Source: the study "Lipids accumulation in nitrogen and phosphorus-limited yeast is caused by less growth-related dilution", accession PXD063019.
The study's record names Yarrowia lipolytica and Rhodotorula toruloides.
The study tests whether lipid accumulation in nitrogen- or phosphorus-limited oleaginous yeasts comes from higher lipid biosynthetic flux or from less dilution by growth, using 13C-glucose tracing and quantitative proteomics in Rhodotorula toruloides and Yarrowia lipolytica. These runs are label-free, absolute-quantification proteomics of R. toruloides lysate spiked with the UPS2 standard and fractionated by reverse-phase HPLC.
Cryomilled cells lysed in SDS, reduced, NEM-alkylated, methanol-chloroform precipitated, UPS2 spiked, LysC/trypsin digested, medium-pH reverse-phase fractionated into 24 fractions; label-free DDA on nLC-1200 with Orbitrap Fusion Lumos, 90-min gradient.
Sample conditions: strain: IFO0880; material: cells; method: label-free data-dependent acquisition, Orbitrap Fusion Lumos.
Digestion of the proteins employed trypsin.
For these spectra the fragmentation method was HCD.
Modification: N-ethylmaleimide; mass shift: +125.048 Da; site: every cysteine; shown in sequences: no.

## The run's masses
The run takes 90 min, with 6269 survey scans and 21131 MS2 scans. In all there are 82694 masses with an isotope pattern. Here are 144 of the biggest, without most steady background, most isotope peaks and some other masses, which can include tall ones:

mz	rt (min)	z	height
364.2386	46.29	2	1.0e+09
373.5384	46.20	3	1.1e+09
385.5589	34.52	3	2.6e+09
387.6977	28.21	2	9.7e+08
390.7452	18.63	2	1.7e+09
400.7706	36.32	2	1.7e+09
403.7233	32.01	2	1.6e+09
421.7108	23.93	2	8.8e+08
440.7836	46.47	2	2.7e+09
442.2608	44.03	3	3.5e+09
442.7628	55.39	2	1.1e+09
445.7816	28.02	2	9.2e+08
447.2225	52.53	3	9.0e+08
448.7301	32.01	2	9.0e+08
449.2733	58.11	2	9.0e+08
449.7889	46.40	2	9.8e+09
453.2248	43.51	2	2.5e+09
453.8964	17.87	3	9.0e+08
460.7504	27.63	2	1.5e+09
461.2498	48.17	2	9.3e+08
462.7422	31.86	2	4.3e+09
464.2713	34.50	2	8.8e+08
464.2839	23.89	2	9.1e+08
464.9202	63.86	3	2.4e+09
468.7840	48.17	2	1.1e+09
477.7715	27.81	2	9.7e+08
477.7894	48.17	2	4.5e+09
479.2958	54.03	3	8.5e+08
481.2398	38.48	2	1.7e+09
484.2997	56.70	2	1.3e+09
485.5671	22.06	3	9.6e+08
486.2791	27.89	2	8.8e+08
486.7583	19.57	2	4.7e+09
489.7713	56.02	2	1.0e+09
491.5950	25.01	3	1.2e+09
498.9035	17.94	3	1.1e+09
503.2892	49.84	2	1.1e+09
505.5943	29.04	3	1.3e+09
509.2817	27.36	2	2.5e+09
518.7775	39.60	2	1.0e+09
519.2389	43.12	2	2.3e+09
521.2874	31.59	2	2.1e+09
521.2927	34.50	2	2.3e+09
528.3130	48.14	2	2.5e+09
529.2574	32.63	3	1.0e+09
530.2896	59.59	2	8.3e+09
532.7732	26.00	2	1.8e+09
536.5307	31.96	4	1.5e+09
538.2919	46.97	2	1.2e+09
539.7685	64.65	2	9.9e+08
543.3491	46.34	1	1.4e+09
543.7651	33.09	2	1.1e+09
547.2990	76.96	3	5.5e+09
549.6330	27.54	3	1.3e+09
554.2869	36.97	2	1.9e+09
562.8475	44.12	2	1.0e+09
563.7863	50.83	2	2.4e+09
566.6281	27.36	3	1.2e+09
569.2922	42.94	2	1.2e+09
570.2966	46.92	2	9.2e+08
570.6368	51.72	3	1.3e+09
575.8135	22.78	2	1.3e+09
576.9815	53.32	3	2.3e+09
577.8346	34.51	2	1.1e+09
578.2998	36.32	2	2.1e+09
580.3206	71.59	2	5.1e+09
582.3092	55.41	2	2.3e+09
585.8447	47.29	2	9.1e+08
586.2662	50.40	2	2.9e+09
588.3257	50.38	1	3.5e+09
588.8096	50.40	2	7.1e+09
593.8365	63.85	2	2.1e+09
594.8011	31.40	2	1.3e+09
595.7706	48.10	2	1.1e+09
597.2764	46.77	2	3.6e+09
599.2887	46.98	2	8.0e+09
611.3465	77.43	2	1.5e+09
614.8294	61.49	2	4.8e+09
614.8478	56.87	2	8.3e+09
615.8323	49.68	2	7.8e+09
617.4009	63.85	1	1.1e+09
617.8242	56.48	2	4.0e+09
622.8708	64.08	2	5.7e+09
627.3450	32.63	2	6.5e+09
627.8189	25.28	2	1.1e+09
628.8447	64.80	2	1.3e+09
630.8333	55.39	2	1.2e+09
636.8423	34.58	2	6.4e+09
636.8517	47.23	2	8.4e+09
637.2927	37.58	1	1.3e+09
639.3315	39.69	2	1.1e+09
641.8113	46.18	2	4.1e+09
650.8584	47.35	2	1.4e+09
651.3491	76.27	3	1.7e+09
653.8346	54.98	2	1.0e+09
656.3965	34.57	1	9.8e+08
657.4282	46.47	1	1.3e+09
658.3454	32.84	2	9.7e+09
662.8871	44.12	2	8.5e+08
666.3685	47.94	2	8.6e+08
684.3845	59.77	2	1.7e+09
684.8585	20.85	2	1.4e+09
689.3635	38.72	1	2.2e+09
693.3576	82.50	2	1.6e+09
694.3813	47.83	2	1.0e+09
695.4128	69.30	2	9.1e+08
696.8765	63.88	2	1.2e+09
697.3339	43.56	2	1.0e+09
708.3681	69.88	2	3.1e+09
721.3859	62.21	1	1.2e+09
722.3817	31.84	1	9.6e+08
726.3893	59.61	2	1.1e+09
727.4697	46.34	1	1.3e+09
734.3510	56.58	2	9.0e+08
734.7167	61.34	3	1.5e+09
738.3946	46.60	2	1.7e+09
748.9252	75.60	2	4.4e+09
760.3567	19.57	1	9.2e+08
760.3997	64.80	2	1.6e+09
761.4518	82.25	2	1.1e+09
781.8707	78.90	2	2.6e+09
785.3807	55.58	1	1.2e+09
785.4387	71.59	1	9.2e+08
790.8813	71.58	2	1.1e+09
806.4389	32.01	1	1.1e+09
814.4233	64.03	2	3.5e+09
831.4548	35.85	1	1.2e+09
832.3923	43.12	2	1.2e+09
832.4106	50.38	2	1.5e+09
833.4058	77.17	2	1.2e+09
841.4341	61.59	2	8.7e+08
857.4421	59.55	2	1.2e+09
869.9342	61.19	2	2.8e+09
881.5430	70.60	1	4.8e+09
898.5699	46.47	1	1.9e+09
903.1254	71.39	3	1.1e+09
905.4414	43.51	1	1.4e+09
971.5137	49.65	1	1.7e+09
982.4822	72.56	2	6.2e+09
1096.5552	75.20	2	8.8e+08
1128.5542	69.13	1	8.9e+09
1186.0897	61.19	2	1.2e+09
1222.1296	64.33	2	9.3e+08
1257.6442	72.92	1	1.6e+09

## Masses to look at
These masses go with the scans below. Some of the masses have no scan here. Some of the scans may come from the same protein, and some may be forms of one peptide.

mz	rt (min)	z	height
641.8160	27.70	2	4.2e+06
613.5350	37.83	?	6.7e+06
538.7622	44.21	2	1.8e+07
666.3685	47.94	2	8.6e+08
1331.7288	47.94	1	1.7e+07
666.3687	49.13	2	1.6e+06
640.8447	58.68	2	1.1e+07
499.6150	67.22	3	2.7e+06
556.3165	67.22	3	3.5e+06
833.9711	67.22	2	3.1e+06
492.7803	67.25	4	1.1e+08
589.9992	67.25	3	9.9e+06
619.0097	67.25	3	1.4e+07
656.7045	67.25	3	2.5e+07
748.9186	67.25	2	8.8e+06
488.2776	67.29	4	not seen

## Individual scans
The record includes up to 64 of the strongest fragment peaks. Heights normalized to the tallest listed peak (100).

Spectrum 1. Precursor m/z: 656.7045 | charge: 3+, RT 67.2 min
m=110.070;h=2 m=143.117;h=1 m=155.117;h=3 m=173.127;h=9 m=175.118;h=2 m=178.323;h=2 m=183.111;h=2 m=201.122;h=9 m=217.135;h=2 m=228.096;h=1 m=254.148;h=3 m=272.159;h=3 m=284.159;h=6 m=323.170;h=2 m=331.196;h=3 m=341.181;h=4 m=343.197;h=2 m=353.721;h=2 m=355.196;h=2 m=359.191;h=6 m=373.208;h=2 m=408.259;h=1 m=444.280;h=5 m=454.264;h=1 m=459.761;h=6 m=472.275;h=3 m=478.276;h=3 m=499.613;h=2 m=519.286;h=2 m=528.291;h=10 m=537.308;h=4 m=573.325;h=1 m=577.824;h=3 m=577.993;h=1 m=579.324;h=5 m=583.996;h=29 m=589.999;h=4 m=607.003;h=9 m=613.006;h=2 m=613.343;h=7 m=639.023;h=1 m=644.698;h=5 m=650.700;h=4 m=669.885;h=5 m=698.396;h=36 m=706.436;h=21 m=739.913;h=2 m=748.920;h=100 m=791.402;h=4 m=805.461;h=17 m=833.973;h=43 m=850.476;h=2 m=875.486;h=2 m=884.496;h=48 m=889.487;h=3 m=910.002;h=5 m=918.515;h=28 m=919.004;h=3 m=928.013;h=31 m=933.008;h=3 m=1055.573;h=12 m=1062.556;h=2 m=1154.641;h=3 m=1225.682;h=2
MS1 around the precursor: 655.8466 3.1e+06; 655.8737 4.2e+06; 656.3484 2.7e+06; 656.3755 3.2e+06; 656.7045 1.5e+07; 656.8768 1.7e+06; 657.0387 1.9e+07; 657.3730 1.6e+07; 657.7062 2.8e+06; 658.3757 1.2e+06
Putative IDs:
  LSTGITGLAVHPDPLHALR	high
Source protein: NADH dehydrogenase (Ubiquinone) 1 alpha subcomplex 5 (Rt10032_c01g0039, A0A511K6P8)
Explained peaks: y1 (175.118) | y6 (706.436) | y6²⁺ (353.721) | y8 (918.515) | y8²⁺ (459.761) | y9 (1055.573) | y9²⁺ (528.291) | y10 (1154.641) | y10²⁺ (577.824) | y11 (1225.682) | y11²⁺ (613.343) | y12²⁺ (669.885) | y13²⁺ (698.396) | y14²⁺ (748.920) | y15²⁺ (805.461) | y16²⁺ (833.973) | y17²⁺ (884.496) | y17³⁺ (589.999) | y18²⁺ (928.013) | b2 (201.122) | b4 (359.191) | b5 (472.275) | b6 (573.325) | y9-H2O²⁺ (519.286) | y14-H2O²⁺ (739.913) | y17-H2O²⁺ (875.486) | y18-H2O²⁺ (919.004) | b2-H2O (183.111) | b3-H2O (284.159) | b4-H2O (341.181) | b5-H2O (454.264) | a2 (173.127) | a4 (331.196) | a5 (444.280) | parent-H2O³⁺ (650.700) | TGI-H2O internal (254.148) | TGI internal (272.159) | TGLA internal (343.197) | TGIT internal (373.208) | imm H (110.070)

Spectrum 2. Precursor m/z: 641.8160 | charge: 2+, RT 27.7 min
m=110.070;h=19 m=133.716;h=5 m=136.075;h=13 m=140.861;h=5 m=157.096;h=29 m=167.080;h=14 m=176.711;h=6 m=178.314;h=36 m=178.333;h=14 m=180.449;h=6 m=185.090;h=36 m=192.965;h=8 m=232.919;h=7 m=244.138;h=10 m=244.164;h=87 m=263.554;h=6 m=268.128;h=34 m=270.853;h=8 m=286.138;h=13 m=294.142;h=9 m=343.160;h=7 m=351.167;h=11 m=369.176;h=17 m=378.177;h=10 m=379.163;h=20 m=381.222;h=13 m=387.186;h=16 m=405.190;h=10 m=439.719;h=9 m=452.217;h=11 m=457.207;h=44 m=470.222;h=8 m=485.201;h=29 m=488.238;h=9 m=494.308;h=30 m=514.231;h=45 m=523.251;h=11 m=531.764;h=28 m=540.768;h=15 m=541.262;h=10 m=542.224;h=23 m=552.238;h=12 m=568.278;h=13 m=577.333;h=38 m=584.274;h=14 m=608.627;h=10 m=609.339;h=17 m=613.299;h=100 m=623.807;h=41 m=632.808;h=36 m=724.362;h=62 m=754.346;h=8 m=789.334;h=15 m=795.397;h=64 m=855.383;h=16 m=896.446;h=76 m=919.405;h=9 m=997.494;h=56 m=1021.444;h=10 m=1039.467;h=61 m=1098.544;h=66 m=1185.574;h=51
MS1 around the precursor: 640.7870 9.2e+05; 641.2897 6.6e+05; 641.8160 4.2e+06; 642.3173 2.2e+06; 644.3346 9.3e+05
Putative IDs:
  PSTTTADDLHPK	high
Source protein: NADH dehydrogenase (Ubiquinone) 1 alpha subcomplex 5 (Rt10032_c01g0039, A0A511K6P8)
Explained peaks: y2 (244.164) | y3 (381.222) | y4 (494.308) | y5 (609.339) | y6 (724.362) | y7 (795.397) | y8 (896.446) | y9 (997.494) | y10 (1098.544) | y11 (1185.574) | b2 (185.090) | b3 (286.138) | b4 (387.186) | b5 (488.238) | b8 (789.334) | b10 (1039.467) | y8-H2O²⁺ (439.719) | y10-H2O²⁺ (540.768) | b2-H2O (167.080) | b3-H2O (268.128) | b4-H2O (369.176) | b5-H2O (470.222) | b6-H2O (541.262) | b10-H2O (1021.444) | a2 (157.096) | parent-H2O²⁺ (632.808) | imm H (110.070)

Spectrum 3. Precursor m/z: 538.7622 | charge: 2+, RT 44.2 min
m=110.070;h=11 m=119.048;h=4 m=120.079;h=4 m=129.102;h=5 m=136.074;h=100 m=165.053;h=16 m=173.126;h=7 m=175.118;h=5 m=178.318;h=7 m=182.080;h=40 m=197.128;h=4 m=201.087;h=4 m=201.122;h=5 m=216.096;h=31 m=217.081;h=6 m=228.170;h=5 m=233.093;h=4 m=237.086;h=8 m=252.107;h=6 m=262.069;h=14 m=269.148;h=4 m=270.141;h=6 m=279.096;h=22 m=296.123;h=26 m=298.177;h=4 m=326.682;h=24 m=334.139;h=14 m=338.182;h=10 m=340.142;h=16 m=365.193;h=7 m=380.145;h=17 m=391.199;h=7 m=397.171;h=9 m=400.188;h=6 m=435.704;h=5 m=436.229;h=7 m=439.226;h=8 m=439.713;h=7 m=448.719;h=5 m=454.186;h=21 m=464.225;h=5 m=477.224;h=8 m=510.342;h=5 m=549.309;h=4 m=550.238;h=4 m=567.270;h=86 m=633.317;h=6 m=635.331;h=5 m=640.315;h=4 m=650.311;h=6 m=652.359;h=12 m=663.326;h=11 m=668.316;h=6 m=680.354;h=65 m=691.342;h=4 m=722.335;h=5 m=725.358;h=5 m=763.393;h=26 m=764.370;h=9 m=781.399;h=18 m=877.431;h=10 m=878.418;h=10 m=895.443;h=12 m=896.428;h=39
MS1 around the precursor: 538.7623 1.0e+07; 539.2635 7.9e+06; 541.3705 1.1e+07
Putative IDs:
  MAHNLITNY	high
Source protein: histone deacetylase (AAT19DRAFT_16078, A0A2T0A5N9)
Explained peaks: y1 (182.080) | y2 (296.123) | y3 (397.171) | b3 (340.142) | b4 (454.186) | b5 (567.270) | b6 (680.354) | b7 (781.399) | b8 (895.443) | y2-NH3 (279.096) | y3-NH3 (380.145) | b5-NH3 (550.238) | b6-NH3 (663.326) | b7-H2O (763.393) | b7-NH3 (764.370) | b8-H2O (877.431) | b8-NH3 (878.418) | b8-NH3²⁺ (439.713) | a6 (652.359) | TN internal (216.096) | HN internal (252.107) | HNL internal (365.193) | AHNL internal (436.229) | imm H (110.070) | imm Y (136.074)

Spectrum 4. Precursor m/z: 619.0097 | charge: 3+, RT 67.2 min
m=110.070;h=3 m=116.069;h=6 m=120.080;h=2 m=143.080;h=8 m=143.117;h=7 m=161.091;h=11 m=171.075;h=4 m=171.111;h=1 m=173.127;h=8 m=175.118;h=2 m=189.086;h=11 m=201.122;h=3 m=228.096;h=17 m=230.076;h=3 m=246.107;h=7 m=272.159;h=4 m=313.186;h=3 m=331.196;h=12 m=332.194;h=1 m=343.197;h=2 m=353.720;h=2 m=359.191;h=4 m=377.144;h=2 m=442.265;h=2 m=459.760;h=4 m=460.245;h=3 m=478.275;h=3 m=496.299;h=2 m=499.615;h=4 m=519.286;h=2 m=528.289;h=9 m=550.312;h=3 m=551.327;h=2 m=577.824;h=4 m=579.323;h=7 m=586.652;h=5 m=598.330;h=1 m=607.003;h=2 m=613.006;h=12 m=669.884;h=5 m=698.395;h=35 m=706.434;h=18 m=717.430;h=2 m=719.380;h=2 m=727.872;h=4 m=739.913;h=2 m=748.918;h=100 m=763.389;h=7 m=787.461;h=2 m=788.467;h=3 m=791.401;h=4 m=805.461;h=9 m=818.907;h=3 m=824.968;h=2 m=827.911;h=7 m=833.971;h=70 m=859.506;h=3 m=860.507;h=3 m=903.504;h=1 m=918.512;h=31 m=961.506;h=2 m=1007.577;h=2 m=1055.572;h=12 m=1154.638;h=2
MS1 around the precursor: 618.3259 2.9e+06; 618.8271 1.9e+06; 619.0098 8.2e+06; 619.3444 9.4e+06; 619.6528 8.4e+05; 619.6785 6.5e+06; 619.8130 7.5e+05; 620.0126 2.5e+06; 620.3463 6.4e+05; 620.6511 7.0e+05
Compared with scan 1, this peptide measures about 113.08 Da lighter. The two peak together, so the shorter may have broken off the longer in the ion source. Recurring here: scan 1's y9²⁺, y10, y10²⁺, y12²⁺, y13²⁺, y14²⁺, y15²⁺ and y16²⁺. Shifted by that mass: that scan's b4 to 246.107 (b3 here), b5 to 359.191 (b4 here).
Putative IDs:
  STGITGLAVHPDPLHALR	high
Source protein: NADH dehydrogenase (Ubiquinone) 1 alpha subcomplex 5 (Rt10032_c01g0039, A0A511K6P8)
Explained peaks: y1 (175.118) | y4 (496.299) | y6 (706.434) | y6²⁺ (353.720) | y8 (918.512) | y8²⁺ (459.760) | y9 (1055.572) | y9²⁺ (528.289) | y10 (1154.638) | y10²⁺ (577.824) | y12²⁺ (669.884) | y13²⁺ (698.395) | y14²⁺ (748.918) | y15²⁺ (805.461) | y16²⁺ (833.971) | b2 (189.086) | b3 (246.107) | b4 (359.191) | y9-H2O²⁺ (519.286) | y14-H2O²⁺ (739.913) | y16-H2O²⁺ (824.968) | b2-H2O (171.075) | b3-H2O (228.096) | a2 (161.091) | a4 (331.196) | parent-H2O³⁺ (613.006) | GI-CO internal (143.117) | GI internal (171.111) | TGI internal (272.159) | TGLA internal (343.197) | imm H (110.070)

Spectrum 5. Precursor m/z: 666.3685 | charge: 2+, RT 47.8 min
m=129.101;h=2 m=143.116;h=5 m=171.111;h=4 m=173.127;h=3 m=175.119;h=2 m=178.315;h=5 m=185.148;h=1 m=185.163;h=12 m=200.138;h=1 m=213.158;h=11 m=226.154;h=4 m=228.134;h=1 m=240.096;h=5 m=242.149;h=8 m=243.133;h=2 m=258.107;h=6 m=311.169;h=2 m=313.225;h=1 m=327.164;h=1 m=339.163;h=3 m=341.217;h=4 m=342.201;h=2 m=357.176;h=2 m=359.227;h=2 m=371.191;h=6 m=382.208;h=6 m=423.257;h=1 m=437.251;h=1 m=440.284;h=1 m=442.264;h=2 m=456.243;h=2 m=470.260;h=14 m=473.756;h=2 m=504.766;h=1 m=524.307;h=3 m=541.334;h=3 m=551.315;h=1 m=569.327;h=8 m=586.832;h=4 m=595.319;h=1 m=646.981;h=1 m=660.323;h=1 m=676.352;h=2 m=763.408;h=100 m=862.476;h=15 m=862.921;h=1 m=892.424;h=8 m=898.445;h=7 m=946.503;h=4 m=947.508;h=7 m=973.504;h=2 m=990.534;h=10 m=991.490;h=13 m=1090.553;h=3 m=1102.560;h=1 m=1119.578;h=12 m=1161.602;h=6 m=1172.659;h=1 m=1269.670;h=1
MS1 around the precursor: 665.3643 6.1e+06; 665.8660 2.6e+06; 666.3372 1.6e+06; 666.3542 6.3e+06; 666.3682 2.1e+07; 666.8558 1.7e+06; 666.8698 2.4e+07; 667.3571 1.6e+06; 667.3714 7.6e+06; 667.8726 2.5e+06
Putative IDs:
  VLEQVPASAVYR	high
Source protein: NADH dehydrogenase (Ubiquinone) 1 alpha subcomplex 5 (Rt10032_c01g0039, A0A511K6P8)
Explained peaks: y1 (175.119) | y3 (437.251) | y5 (595.319) | y7 (763.408) | y7²⁺ (382.208) | y8 (862.476) | y9 (990.534) | y10 (1119.578) | b2 (213.158) | b3 (342.201) | b4 (470.260) | b5 (569.327) | y9-NH3 (973.504) | y10-NH3 (1102.560) | b5-H2O (551.315) | a2 (185.163) | a4 (442.264) | a5 (541.334) | AV-CO internal (143.116) | AV internal (171.111) | QV-CO internal (200.138) | QV internal (228.134) | EQ-H2O internal (240.096) | LE internal (243.133) | EQ internal (258.107) | PASA internal (327.164) | EQV-H2O internal (339.163) | EQV internal (357.176) | LEQ internal (371.191)

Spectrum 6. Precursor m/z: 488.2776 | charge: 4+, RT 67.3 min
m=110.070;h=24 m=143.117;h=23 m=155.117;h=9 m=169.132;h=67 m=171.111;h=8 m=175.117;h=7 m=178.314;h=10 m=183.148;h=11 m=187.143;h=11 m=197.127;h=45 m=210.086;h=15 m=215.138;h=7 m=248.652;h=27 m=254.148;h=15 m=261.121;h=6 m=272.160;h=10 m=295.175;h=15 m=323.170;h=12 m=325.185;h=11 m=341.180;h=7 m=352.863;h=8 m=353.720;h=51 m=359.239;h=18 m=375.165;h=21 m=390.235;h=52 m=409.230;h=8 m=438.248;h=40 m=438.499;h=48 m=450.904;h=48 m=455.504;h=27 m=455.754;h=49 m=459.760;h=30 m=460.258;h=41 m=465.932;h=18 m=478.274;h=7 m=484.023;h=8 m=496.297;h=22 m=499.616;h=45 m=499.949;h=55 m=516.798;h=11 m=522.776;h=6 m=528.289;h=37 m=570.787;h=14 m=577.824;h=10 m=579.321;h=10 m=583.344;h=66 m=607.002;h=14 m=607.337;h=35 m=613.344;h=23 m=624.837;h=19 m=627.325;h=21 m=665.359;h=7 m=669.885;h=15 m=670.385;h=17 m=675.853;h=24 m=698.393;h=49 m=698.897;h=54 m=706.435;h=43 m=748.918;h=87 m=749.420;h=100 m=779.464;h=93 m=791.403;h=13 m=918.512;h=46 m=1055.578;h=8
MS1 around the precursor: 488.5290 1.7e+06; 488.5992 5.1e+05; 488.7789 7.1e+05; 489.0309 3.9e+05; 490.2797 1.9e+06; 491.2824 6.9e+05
Compared with scan 1, the neutral mass is about 18.01 Da lighter. Shared peaks include that scan's y8²⁺, y9, y9²⁺, y10²⁺, y11²⁺, y12²⁺, y13²⁺ and y14²⁺. Moved by the same mass: scan 1's b4 to 341.180.
Putative IDs:
  LST[Dehydrated]GITGLAVHPDPLHALR	low
  LS[Dehydrated]TGITGLAVHPDPLHALR	very low
Too few site-determining ions to place the modification firmly.
Source protein: NADH dehydrogenase (Ubiquinone) 1 alpha subcomplex 5 (Rt10032_c01g0039, A0A511K6P8)
Explained peaks (best match): y1 (175.117) | y3 (359.239) | y4 (496.297) | y4²⁺ (248.652) | y6 (706.435) | y6²⁺ (353.720) | y8 (918.512) | y8²⁺ (459.760) | y9 (1055.578) | y9²⁺ (528.289) | y10²⁺ (577.824) | y11²⁺ (613.344) | y11³⁺ (409.230) | y12²⁺ (669.885) | y13²⁺ (698.393) | y13³⁺ (465.932) | y14²⁺ (748.918) | y14³⁺ (499.616) | y17⁴⁺ (438.248) | b4 (341.180) | b11²⁺ (516.798) | b4-H2O (323.170) | parent-NH3⁴⁺ (484.023) | T[Dehydrated]GI internal (254.148) | GIT internal (272.160) | imm H (110.070) | y17⁴⁺ M+1 (438.499) | y14³⁺ M+1 (499.949) | y12²⁺ M+1 (670.385) | y13²⁺ M+1 (698.897) | y14²⁺ M+1 (749.420)

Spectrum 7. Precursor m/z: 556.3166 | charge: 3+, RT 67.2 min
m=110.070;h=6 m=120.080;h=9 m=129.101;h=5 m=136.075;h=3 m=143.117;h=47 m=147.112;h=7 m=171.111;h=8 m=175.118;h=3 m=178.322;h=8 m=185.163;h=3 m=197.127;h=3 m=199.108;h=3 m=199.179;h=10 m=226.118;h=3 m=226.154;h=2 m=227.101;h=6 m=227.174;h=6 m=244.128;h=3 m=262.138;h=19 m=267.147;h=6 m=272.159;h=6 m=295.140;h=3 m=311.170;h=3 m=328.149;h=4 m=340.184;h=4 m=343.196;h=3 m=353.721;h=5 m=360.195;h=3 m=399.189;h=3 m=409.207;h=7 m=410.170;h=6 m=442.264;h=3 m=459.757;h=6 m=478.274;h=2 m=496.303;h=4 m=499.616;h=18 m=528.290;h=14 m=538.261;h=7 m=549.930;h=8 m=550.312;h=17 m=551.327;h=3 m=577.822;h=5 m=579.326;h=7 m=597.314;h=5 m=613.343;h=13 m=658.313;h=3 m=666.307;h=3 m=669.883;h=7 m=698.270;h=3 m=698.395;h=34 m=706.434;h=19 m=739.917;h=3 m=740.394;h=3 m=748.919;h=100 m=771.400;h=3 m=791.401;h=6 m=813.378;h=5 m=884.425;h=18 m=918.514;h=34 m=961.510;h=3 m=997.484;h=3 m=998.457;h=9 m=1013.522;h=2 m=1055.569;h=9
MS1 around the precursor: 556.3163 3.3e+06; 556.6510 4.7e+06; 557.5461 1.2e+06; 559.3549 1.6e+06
Relative to scan 4, the neutral mass is about 188.08 Da lighter. The peaks in common include that scan's y8, y8²⁺, y9, y9²⁺, y10²⁺, y12²⁺, y13²⁺ and y14²⁺. Moved by the same mass: scan 4's b4 to 171.111 (b2 here).
Putative IDs:
  GITGLAVHPDPLHALR	high
Source protein: NADH dehydrogenase (Ubiquinone) 1 alpha subcomplex 5 (Rt10032_c01g0039, A0A511K6P8)
Explained peaks: y1 (175.118) | y4 (496.303) | y6 (706.434) | y6²⁺ (353.721) | y8 (918.514) | y8²⁺ (459.757) | y9 (1055.569) | y9²⁺ (528.290) | y10²⁺ (577.822) | y11²⁺ (613.343) | y12²⁺ (669.883) | y13²⁺ (698.395) | y14²⁺ (748.919) | y14³⁺ (499.616) | b2 (171.111) | b3 (272.159) | b5 (442.264) | b10 (961.510) | y14-H2O²⁺ (739.917) | b4-H2O (311.170) | a2 (143.117) | parent-H2O³⁺ (550.312) | TGLA internal (343.196) | imm H (110.070)

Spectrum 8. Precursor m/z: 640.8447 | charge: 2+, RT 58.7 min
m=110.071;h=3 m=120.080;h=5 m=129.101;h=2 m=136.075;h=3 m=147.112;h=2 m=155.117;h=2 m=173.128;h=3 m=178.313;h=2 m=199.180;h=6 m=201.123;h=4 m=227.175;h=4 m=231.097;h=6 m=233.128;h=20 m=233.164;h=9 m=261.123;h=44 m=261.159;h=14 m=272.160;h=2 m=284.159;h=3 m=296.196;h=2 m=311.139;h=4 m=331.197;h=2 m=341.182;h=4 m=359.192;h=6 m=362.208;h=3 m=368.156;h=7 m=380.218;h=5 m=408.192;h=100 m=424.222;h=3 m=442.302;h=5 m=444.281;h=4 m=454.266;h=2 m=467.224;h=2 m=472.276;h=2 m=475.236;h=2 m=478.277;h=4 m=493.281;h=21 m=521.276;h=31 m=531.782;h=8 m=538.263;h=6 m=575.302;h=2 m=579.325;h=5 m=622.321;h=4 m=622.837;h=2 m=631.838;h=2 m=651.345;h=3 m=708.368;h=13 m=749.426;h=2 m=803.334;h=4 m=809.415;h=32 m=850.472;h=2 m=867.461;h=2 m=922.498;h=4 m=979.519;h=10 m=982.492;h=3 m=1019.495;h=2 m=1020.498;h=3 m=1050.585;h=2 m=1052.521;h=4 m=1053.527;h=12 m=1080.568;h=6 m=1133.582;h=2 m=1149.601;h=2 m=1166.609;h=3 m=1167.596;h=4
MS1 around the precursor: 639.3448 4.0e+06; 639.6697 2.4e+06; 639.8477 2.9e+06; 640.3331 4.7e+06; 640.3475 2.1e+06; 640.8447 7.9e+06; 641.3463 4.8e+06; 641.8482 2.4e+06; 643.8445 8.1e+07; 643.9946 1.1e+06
Against scan 1, the neutral mass is about 687.42 Da lighter. Recurring here: that scan's b2, b4 and b5. Shifted by that mass: that scan's y8 to 231.097 (y2 here), y9 to 368.156 (y3 here), y10 to 467.224 (y4 here), y11 to 538.263 (y5 here).
Putative IDs:
  LSTGITGLAVHPD	high
Source protein: NADH dehydrogenase (Ubiquinone) 1 alpha subcomplex 5 (Rt10032_c01g0039, A0A511K6P8)
Explained peaks: y2 (231.097) | y3 (368.156) | y4 (467.224) | y5 (538.263) | y6 (651.345) | y7 (708.368) | y8 (809.415) | y9 (922.498) | y10 (979.519) | y11 (1080.568) | y12 (1167.596) | b2 (201.123) | b4 (359.192) | b5 (472.276) | b11 (1050.585) | y11-H2O²⁺ (531.782) | y12-H2O²⁺ (575.302) | b3-H2O (284.159) | b4-H2O (341.182) | b5-H2O (454.266) | a2 (173.128) | a4 (331.197) | a5 (444.281) | parent-H2O²⁺ (631.838) | TGI internal (272.160) | imm H (110.071)

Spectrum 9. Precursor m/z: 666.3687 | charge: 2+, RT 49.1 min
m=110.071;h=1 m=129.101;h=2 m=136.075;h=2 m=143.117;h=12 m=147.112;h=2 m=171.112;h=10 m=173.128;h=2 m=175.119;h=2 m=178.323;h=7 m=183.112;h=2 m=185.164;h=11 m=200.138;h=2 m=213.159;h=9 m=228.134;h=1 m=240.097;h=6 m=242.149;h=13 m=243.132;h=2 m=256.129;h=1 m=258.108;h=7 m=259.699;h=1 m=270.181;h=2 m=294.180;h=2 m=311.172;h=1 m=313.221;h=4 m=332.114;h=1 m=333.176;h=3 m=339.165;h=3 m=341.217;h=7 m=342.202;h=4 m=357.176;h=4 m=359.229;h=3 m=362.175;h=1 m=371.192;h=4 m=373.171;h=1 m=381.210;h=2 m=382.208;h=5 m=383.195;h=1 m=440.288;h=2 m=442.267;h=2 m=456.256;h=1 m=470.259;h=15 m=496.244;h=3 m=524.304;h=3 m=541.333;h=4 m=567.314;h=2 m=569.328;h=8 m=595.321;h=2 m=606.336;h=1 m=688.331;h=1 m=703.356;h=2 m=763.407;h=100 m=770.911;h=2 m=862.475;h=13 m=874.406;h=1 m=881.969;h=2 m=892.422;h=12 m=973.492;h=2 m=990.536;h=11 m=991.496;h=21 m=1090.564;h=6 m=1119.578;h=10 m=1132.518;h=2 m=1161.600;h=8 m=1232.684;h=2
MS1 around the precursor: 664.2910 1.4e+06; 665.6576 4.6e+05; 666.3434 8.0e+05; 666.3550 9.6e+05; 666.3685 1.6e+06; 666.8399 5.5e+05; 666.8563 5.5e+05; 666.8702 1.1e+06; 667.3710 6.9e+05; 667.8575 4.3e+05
The same precursor as scan 5. The peaks in common include scan 5's b5, y1, y5, y7, y7²⁺, y8, y9 and y10.
Putative IDs:
  VLEQVPASAVYR	high
Source protein: NADH dehydrogenase (Ubiquinone) 1 alpha subcomplex 5 (Rt10032_c01g0039, A0A511K6P8)
Explained peaks: y1 (175.119) | y5 (595.321) | y7 (763.407) | y7²⁺ (382.208) | y8 (862.475) | y9 (990.536) | y10 (1119.578) | b2 (213.159) | b3 (342.202) | b4 (470.259) | b5 (569.328) | a2 (185.164) | a4 (442.267) | a5 (541.333) | AV-CO internal (143.117) | AV internal (171.112) | QV-CO internal (200.138) | QV internal (228.134) | EQ-H2O internal (240.097) | LE internal (243.132) | PAS internal (256.129) | EQ internal (258.108) | EQV-H2O internal (339.165) | EQV internal (357.176) | LEQ internal (371.192) | imm Y (136.075)

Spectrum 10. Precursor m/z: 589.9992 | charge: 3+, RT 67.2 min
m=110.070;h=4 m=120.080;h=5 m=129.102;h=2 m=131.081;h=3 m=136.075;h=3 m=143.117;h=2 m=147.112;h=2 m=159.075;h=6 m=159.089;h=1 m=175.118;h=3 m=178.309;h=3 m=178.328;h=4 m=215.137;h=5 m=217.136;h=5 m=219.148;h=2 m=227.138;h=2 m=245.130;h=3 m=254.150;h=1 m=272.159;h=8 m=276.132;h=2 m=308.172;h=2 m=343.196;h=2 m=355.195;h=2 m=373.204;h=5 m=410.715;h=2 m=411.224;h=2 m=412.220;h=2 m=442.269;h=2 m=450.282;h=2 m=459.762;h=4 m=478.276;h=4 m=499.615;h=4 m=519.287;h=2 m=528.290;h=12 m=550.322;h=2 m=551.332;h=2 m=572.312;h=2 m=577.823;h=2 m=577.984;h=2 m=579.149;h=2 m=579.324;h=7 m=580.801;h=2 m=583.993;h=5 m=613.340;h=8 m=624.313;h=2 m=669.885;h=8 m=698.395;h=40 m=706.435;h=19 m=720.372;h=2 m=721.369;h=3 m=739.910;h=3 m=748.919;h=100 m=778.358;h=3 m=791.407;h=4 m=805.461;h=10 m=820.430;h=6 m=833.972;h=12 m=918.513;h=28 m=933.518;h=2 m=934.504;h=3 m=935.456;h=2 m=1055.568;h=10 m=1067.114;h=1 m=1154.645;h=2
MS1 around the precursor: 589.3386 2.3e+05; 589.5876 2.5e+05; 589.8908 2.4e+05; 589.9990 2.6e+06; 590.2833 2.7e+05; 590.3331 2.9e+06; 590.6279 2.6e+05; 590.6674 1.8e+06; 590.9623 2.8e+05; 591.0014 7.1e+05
Against scan 4, the neutral mass is about 87.03 Da lighter. The two peak together, so the shorter may have broken off the longer in the ion source. Shared peaks include scan 4's y9²⁺, y10, y10²⁺, y12²⁺, y13²⁺, y14²⁺, y15²⁺ and y16²⁺. Moved by the same mass: that scan's b3 to 159.075 (b2 here), b4 to 272.159 (b3 here).
Putative IDs:
  TGITGLAVHPDPLHALR	high
Source protein: NADH dehydrogenase (Ubiquinone) 1 alpha subcomplex 5 (Rt10032_c01g0039, A0A511K6P8)
Explained peaks: y1 (175.118) | y6 (706.435) | y8 (918.513) | y8²⁺ (459.762) | y9 (1055.568) | y9²⁺ (528.290) | y10 (1154.645) | y10²⁺ (577.823) | y11²⁺ (613.340) | y12²⁺ (669.885) | y13²⁺ (698.395) | y14²⁺ (748.919) | y14³⁺ (499.615) | y15²⁺ (805.461) | y16²⁺ (833.972) | b2 (159.075) | b3 (272.159) | b4 (373.204) | y9-H2O²⁺ (519.287) | y14-H2O²⁺ (739.910) | b3-H2O (254.150) | b4-H2O (355.195) | b5-H2O (412.220) | a2 (131.081) | parent-H2O³⁺ (583.993) | IT internal (215.137) | AVH internal (308.172) | TGLA internal (343.196) | imm H (110.070)

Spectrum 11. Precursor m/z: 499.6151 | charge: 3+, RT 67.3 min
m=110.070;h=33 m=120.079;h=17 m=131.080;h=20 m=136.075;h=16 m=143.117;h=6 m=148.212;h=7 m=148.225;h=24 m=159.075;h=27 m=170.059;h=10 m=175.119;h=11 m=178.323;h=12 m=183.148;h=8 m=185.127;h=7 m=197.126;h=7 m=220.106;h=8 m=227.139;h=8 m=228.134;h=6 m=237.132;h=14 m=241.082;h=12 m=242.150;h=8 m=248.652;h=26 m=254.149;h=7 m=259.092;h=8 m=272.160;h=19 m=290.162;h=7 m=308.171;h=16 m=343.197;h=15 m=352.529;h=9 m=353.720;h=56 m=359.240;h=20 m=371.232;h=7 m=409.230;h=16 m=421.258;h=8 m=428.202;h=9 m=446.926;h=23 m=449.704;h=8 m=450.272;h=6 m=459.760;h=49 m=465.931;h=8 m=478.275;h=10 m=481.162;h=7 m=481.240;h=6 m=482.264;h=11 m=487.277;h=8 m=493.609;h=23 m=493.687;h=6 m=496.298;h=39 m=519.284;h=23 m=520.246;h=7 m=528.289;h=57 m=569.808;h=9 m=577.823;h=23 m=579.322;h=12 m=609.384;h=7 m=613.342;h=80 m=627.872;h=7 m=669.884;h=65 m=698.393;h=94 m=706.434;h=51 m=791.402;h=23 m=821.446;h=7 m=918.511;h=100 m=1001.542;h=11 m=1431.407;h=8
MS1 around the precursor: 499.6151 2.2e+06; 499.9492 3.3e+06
Relative to scan 7, this peptide measures about 170.10 Da lighter. The two peak together, so the shorter may have broken off the longer in the ion source. Recurring here: scan 7's y6²⁺, y8, y8²⁺, y9²⁺, y10²⁺, y11²⁺, y12²⁺ and y13²⁺. Shifted by that mass: that scan's b5 to 272.160 (b3 here), b10 to 791.402 (b8 here).
Putative IDs:
  TGLAVHPDPLHALR	high
Source protein: NADH dehydrogenase (Ubiquinone) 1 alpha subcomplex 5 (Rt10032_c01g0039, A0A511K6P8)
Explained peaks: y1 (175.119) | y3 (359.240) | y4 (496.298) | y4²⁺ (248.652) | y5 (609.384) | y6 (706.434) | y6²⁺ (353.720) | y8 (918.511) | y8²⁺ (459.760) | y9²⁺ (528.289) | y10²⁺ (577.823) | y11²⁺ (613.342) | y11³⁺ (409.230) | y12²⁺ (669.884) | y12³⁺ (446.926) | y13²⁺ (698.393) | y13³⁺ (465.931) | b2 (159.075) | b3 (272.160) | b4 (343.197) | b6 (579.322) | b6²⁺ (290.162) | b8 (791.402) | b10 (1001.542) | b11²⁺ (569.808) | y9-H2O²⁺ (519.284) | b3-H2O (254.149) | a2 (131.080) | parent-H2O³⁺ (493.609) | LA internal (185.127) | VH internal (237.132) | GLA internal (242.150) | AVH internal (308.171) | imm H (110.070)

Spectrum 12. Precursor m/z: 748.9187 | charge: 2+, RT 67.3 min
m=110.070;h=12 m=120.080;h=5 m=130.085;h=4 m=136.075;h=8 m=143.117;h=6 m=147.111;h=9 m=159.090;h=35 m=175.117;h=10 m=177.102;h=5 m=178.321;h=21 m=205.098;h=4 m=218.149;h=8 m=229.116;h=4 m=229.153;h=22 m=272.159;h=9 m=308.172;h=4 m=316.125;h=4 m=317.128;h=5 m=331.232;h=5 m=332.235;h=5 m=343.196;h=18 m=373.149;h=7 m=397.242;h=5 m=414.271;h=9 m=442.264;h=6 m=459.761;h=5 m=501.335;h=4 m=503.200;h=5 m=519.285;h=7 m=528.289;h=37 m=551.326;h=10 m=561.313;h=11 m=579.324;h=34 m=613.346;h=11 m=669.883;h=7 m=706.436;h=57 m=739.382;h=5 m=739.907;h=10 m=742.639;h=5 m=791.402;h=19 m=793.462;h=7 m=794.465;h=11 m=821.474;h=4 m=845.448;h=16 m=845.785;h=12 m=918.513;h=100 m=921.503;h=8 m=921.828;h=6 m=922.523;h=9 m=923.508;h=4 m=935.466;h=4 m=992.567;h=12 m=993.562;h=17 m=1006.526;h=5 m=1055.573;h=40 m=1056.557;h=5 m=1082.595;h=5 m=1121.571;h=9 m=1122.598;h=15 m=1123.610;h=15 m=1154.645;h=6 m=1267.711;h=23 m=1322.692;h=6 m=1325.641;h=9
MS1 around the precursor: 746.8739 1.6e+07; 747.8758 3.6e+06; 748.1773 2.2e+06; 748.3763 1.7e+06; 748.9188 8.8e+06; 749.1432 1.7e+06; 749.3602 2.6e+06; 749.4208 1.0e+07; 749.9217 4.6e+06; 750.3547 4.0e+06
Same neutral mass as scan 11, at another charge and at about the same time. The peaks in common include that scan's b8, y1, y6, y8, y8²⁺, y9²⁺, y11²⁺ and y12²⁺.
Putative IDs:
  TGLAVHPDPLHALR	high
Source protein: NADH dehydrogenase (Ubiquinone) 1 alpha subcomplex 5 (Rt10032_c01g0039, A0A511K6P8)
Explained peaks: y1 (175.117) | y6 (706.436) | y8 (918.513) | y8²⁺ (459.761) | y9 (1055.573) | y9²⁺ (528.289) | y10 (1154.645) | y11²⁺ (613.346) | y12²⁺ (669.883) | b3 (272.159) | b4 (343.196) | b5 (442.264) | b6 (579.324) | b8 (791.402) | y9-H2O²⁺ (519.285) | b6-H2O (561.313) | a5 (414.271) | a6 (551.326) | parent-H2O²⁺ (739.907) | AVH internal (308.172) | imm H (110.070)

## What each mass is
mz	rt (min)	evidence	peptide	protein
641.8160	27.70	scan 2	PSTTTADDLHPK	NADH dehydrogenase (Ubiquinone) 1 alpha subcomplex 5 (A0A511K6P8)
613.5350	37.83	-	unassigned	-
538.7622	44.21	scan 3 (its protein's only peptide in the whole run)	MAHNLITNY	histone deacetylase (A0A2T0A5N9) (rests on one peptide)
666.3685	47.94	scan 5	VLEQVPASAVYR	NADH dehydrogenase (Ubiquinone) 1 alpha subcomplex 5 (A0A511K6P8)
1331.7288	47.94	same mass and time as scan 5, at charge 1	VLEQVPASAVYR	NADH dehydrogenase (Ubiquinone) 1 alpha subcomplex 5 (A0A511K6P8)
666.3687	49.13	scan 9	VLEQVPASAVYR	NADH dehydrogenase (Ubiquinone) 1 alpha subcomplex 5 (A0A511K6P8)
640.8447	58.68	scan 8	LSTGITGLAVHPD	NADH dehydrogenase (Ubiquinone) 1 alpha subcomplex 5 (A0A511K6P8)
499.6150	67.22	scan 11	TGLAVHPDPLHALR	NADH dehydrogenase (Ubiquinone) 1 alpha subcomplex 5 (A0A511K6P8)
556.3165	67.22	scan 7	GITGLAVHPDPLHALR	NADH dehydrogenase (Ubiquinone) 1 alpha subcomplex 5 (A0A511K6P8)
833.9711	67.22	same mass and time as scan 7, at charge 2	GITGLAVHPDPLHALR	NADH dehydrogenase (Ubiquinone) 1 alpha subcomplex 5 (A0A511K6P8)
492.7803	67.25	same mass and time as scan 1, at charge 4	LSTGITGLAVHPDPLHALR	NADH dehydrogenase (Ubiquinone) 1 alpha subcomplex 5 (A0A511K6P8)
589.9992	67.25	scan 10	TGITGLAVHPDPLHALR	NADH dehydrogenase (Ubiquinone) 1 alpha subcomplex 5 (A0A511K6P8)
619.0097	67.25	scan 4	STGITGLAVHPDPLHALR	NADH dehydrogenase (Ubiquinone) 1 alpha subcomplex 5 (A0A511K6P8)
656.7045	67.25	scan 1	LSTGITGLAVHPDPLHALR	NADH dehydrogenase (Ubiquinone) 1 alpha subcomplex 5 (A0A511K6P8)
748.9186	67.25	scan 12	TGLAVHPDPLHALR	NADH dehydrogenase (Ubiquinone) 1 alpha subcomplex 5 (A0A511K6P8)
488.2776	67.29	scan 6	LST[Dehydrated]GITGLAVHPDPLHALR (site uncertain)	NADH dehydrogenase (Ubiquinone) 1 alpha subcomplex 5 (A0A511K6P8)

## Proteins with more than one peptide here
- Scans 1, 2, 4, 5, 6, 7, 8, 9, 10, 11 and 12: 8 peptides of NADH dehydrogenase (Ubiquinone) 1 alpha subcomplex 5 (Rt10032_c01g0039, A0A511K6P8). These scans cover residues 26-44, 53-64 and 144-155 of its 155 residues.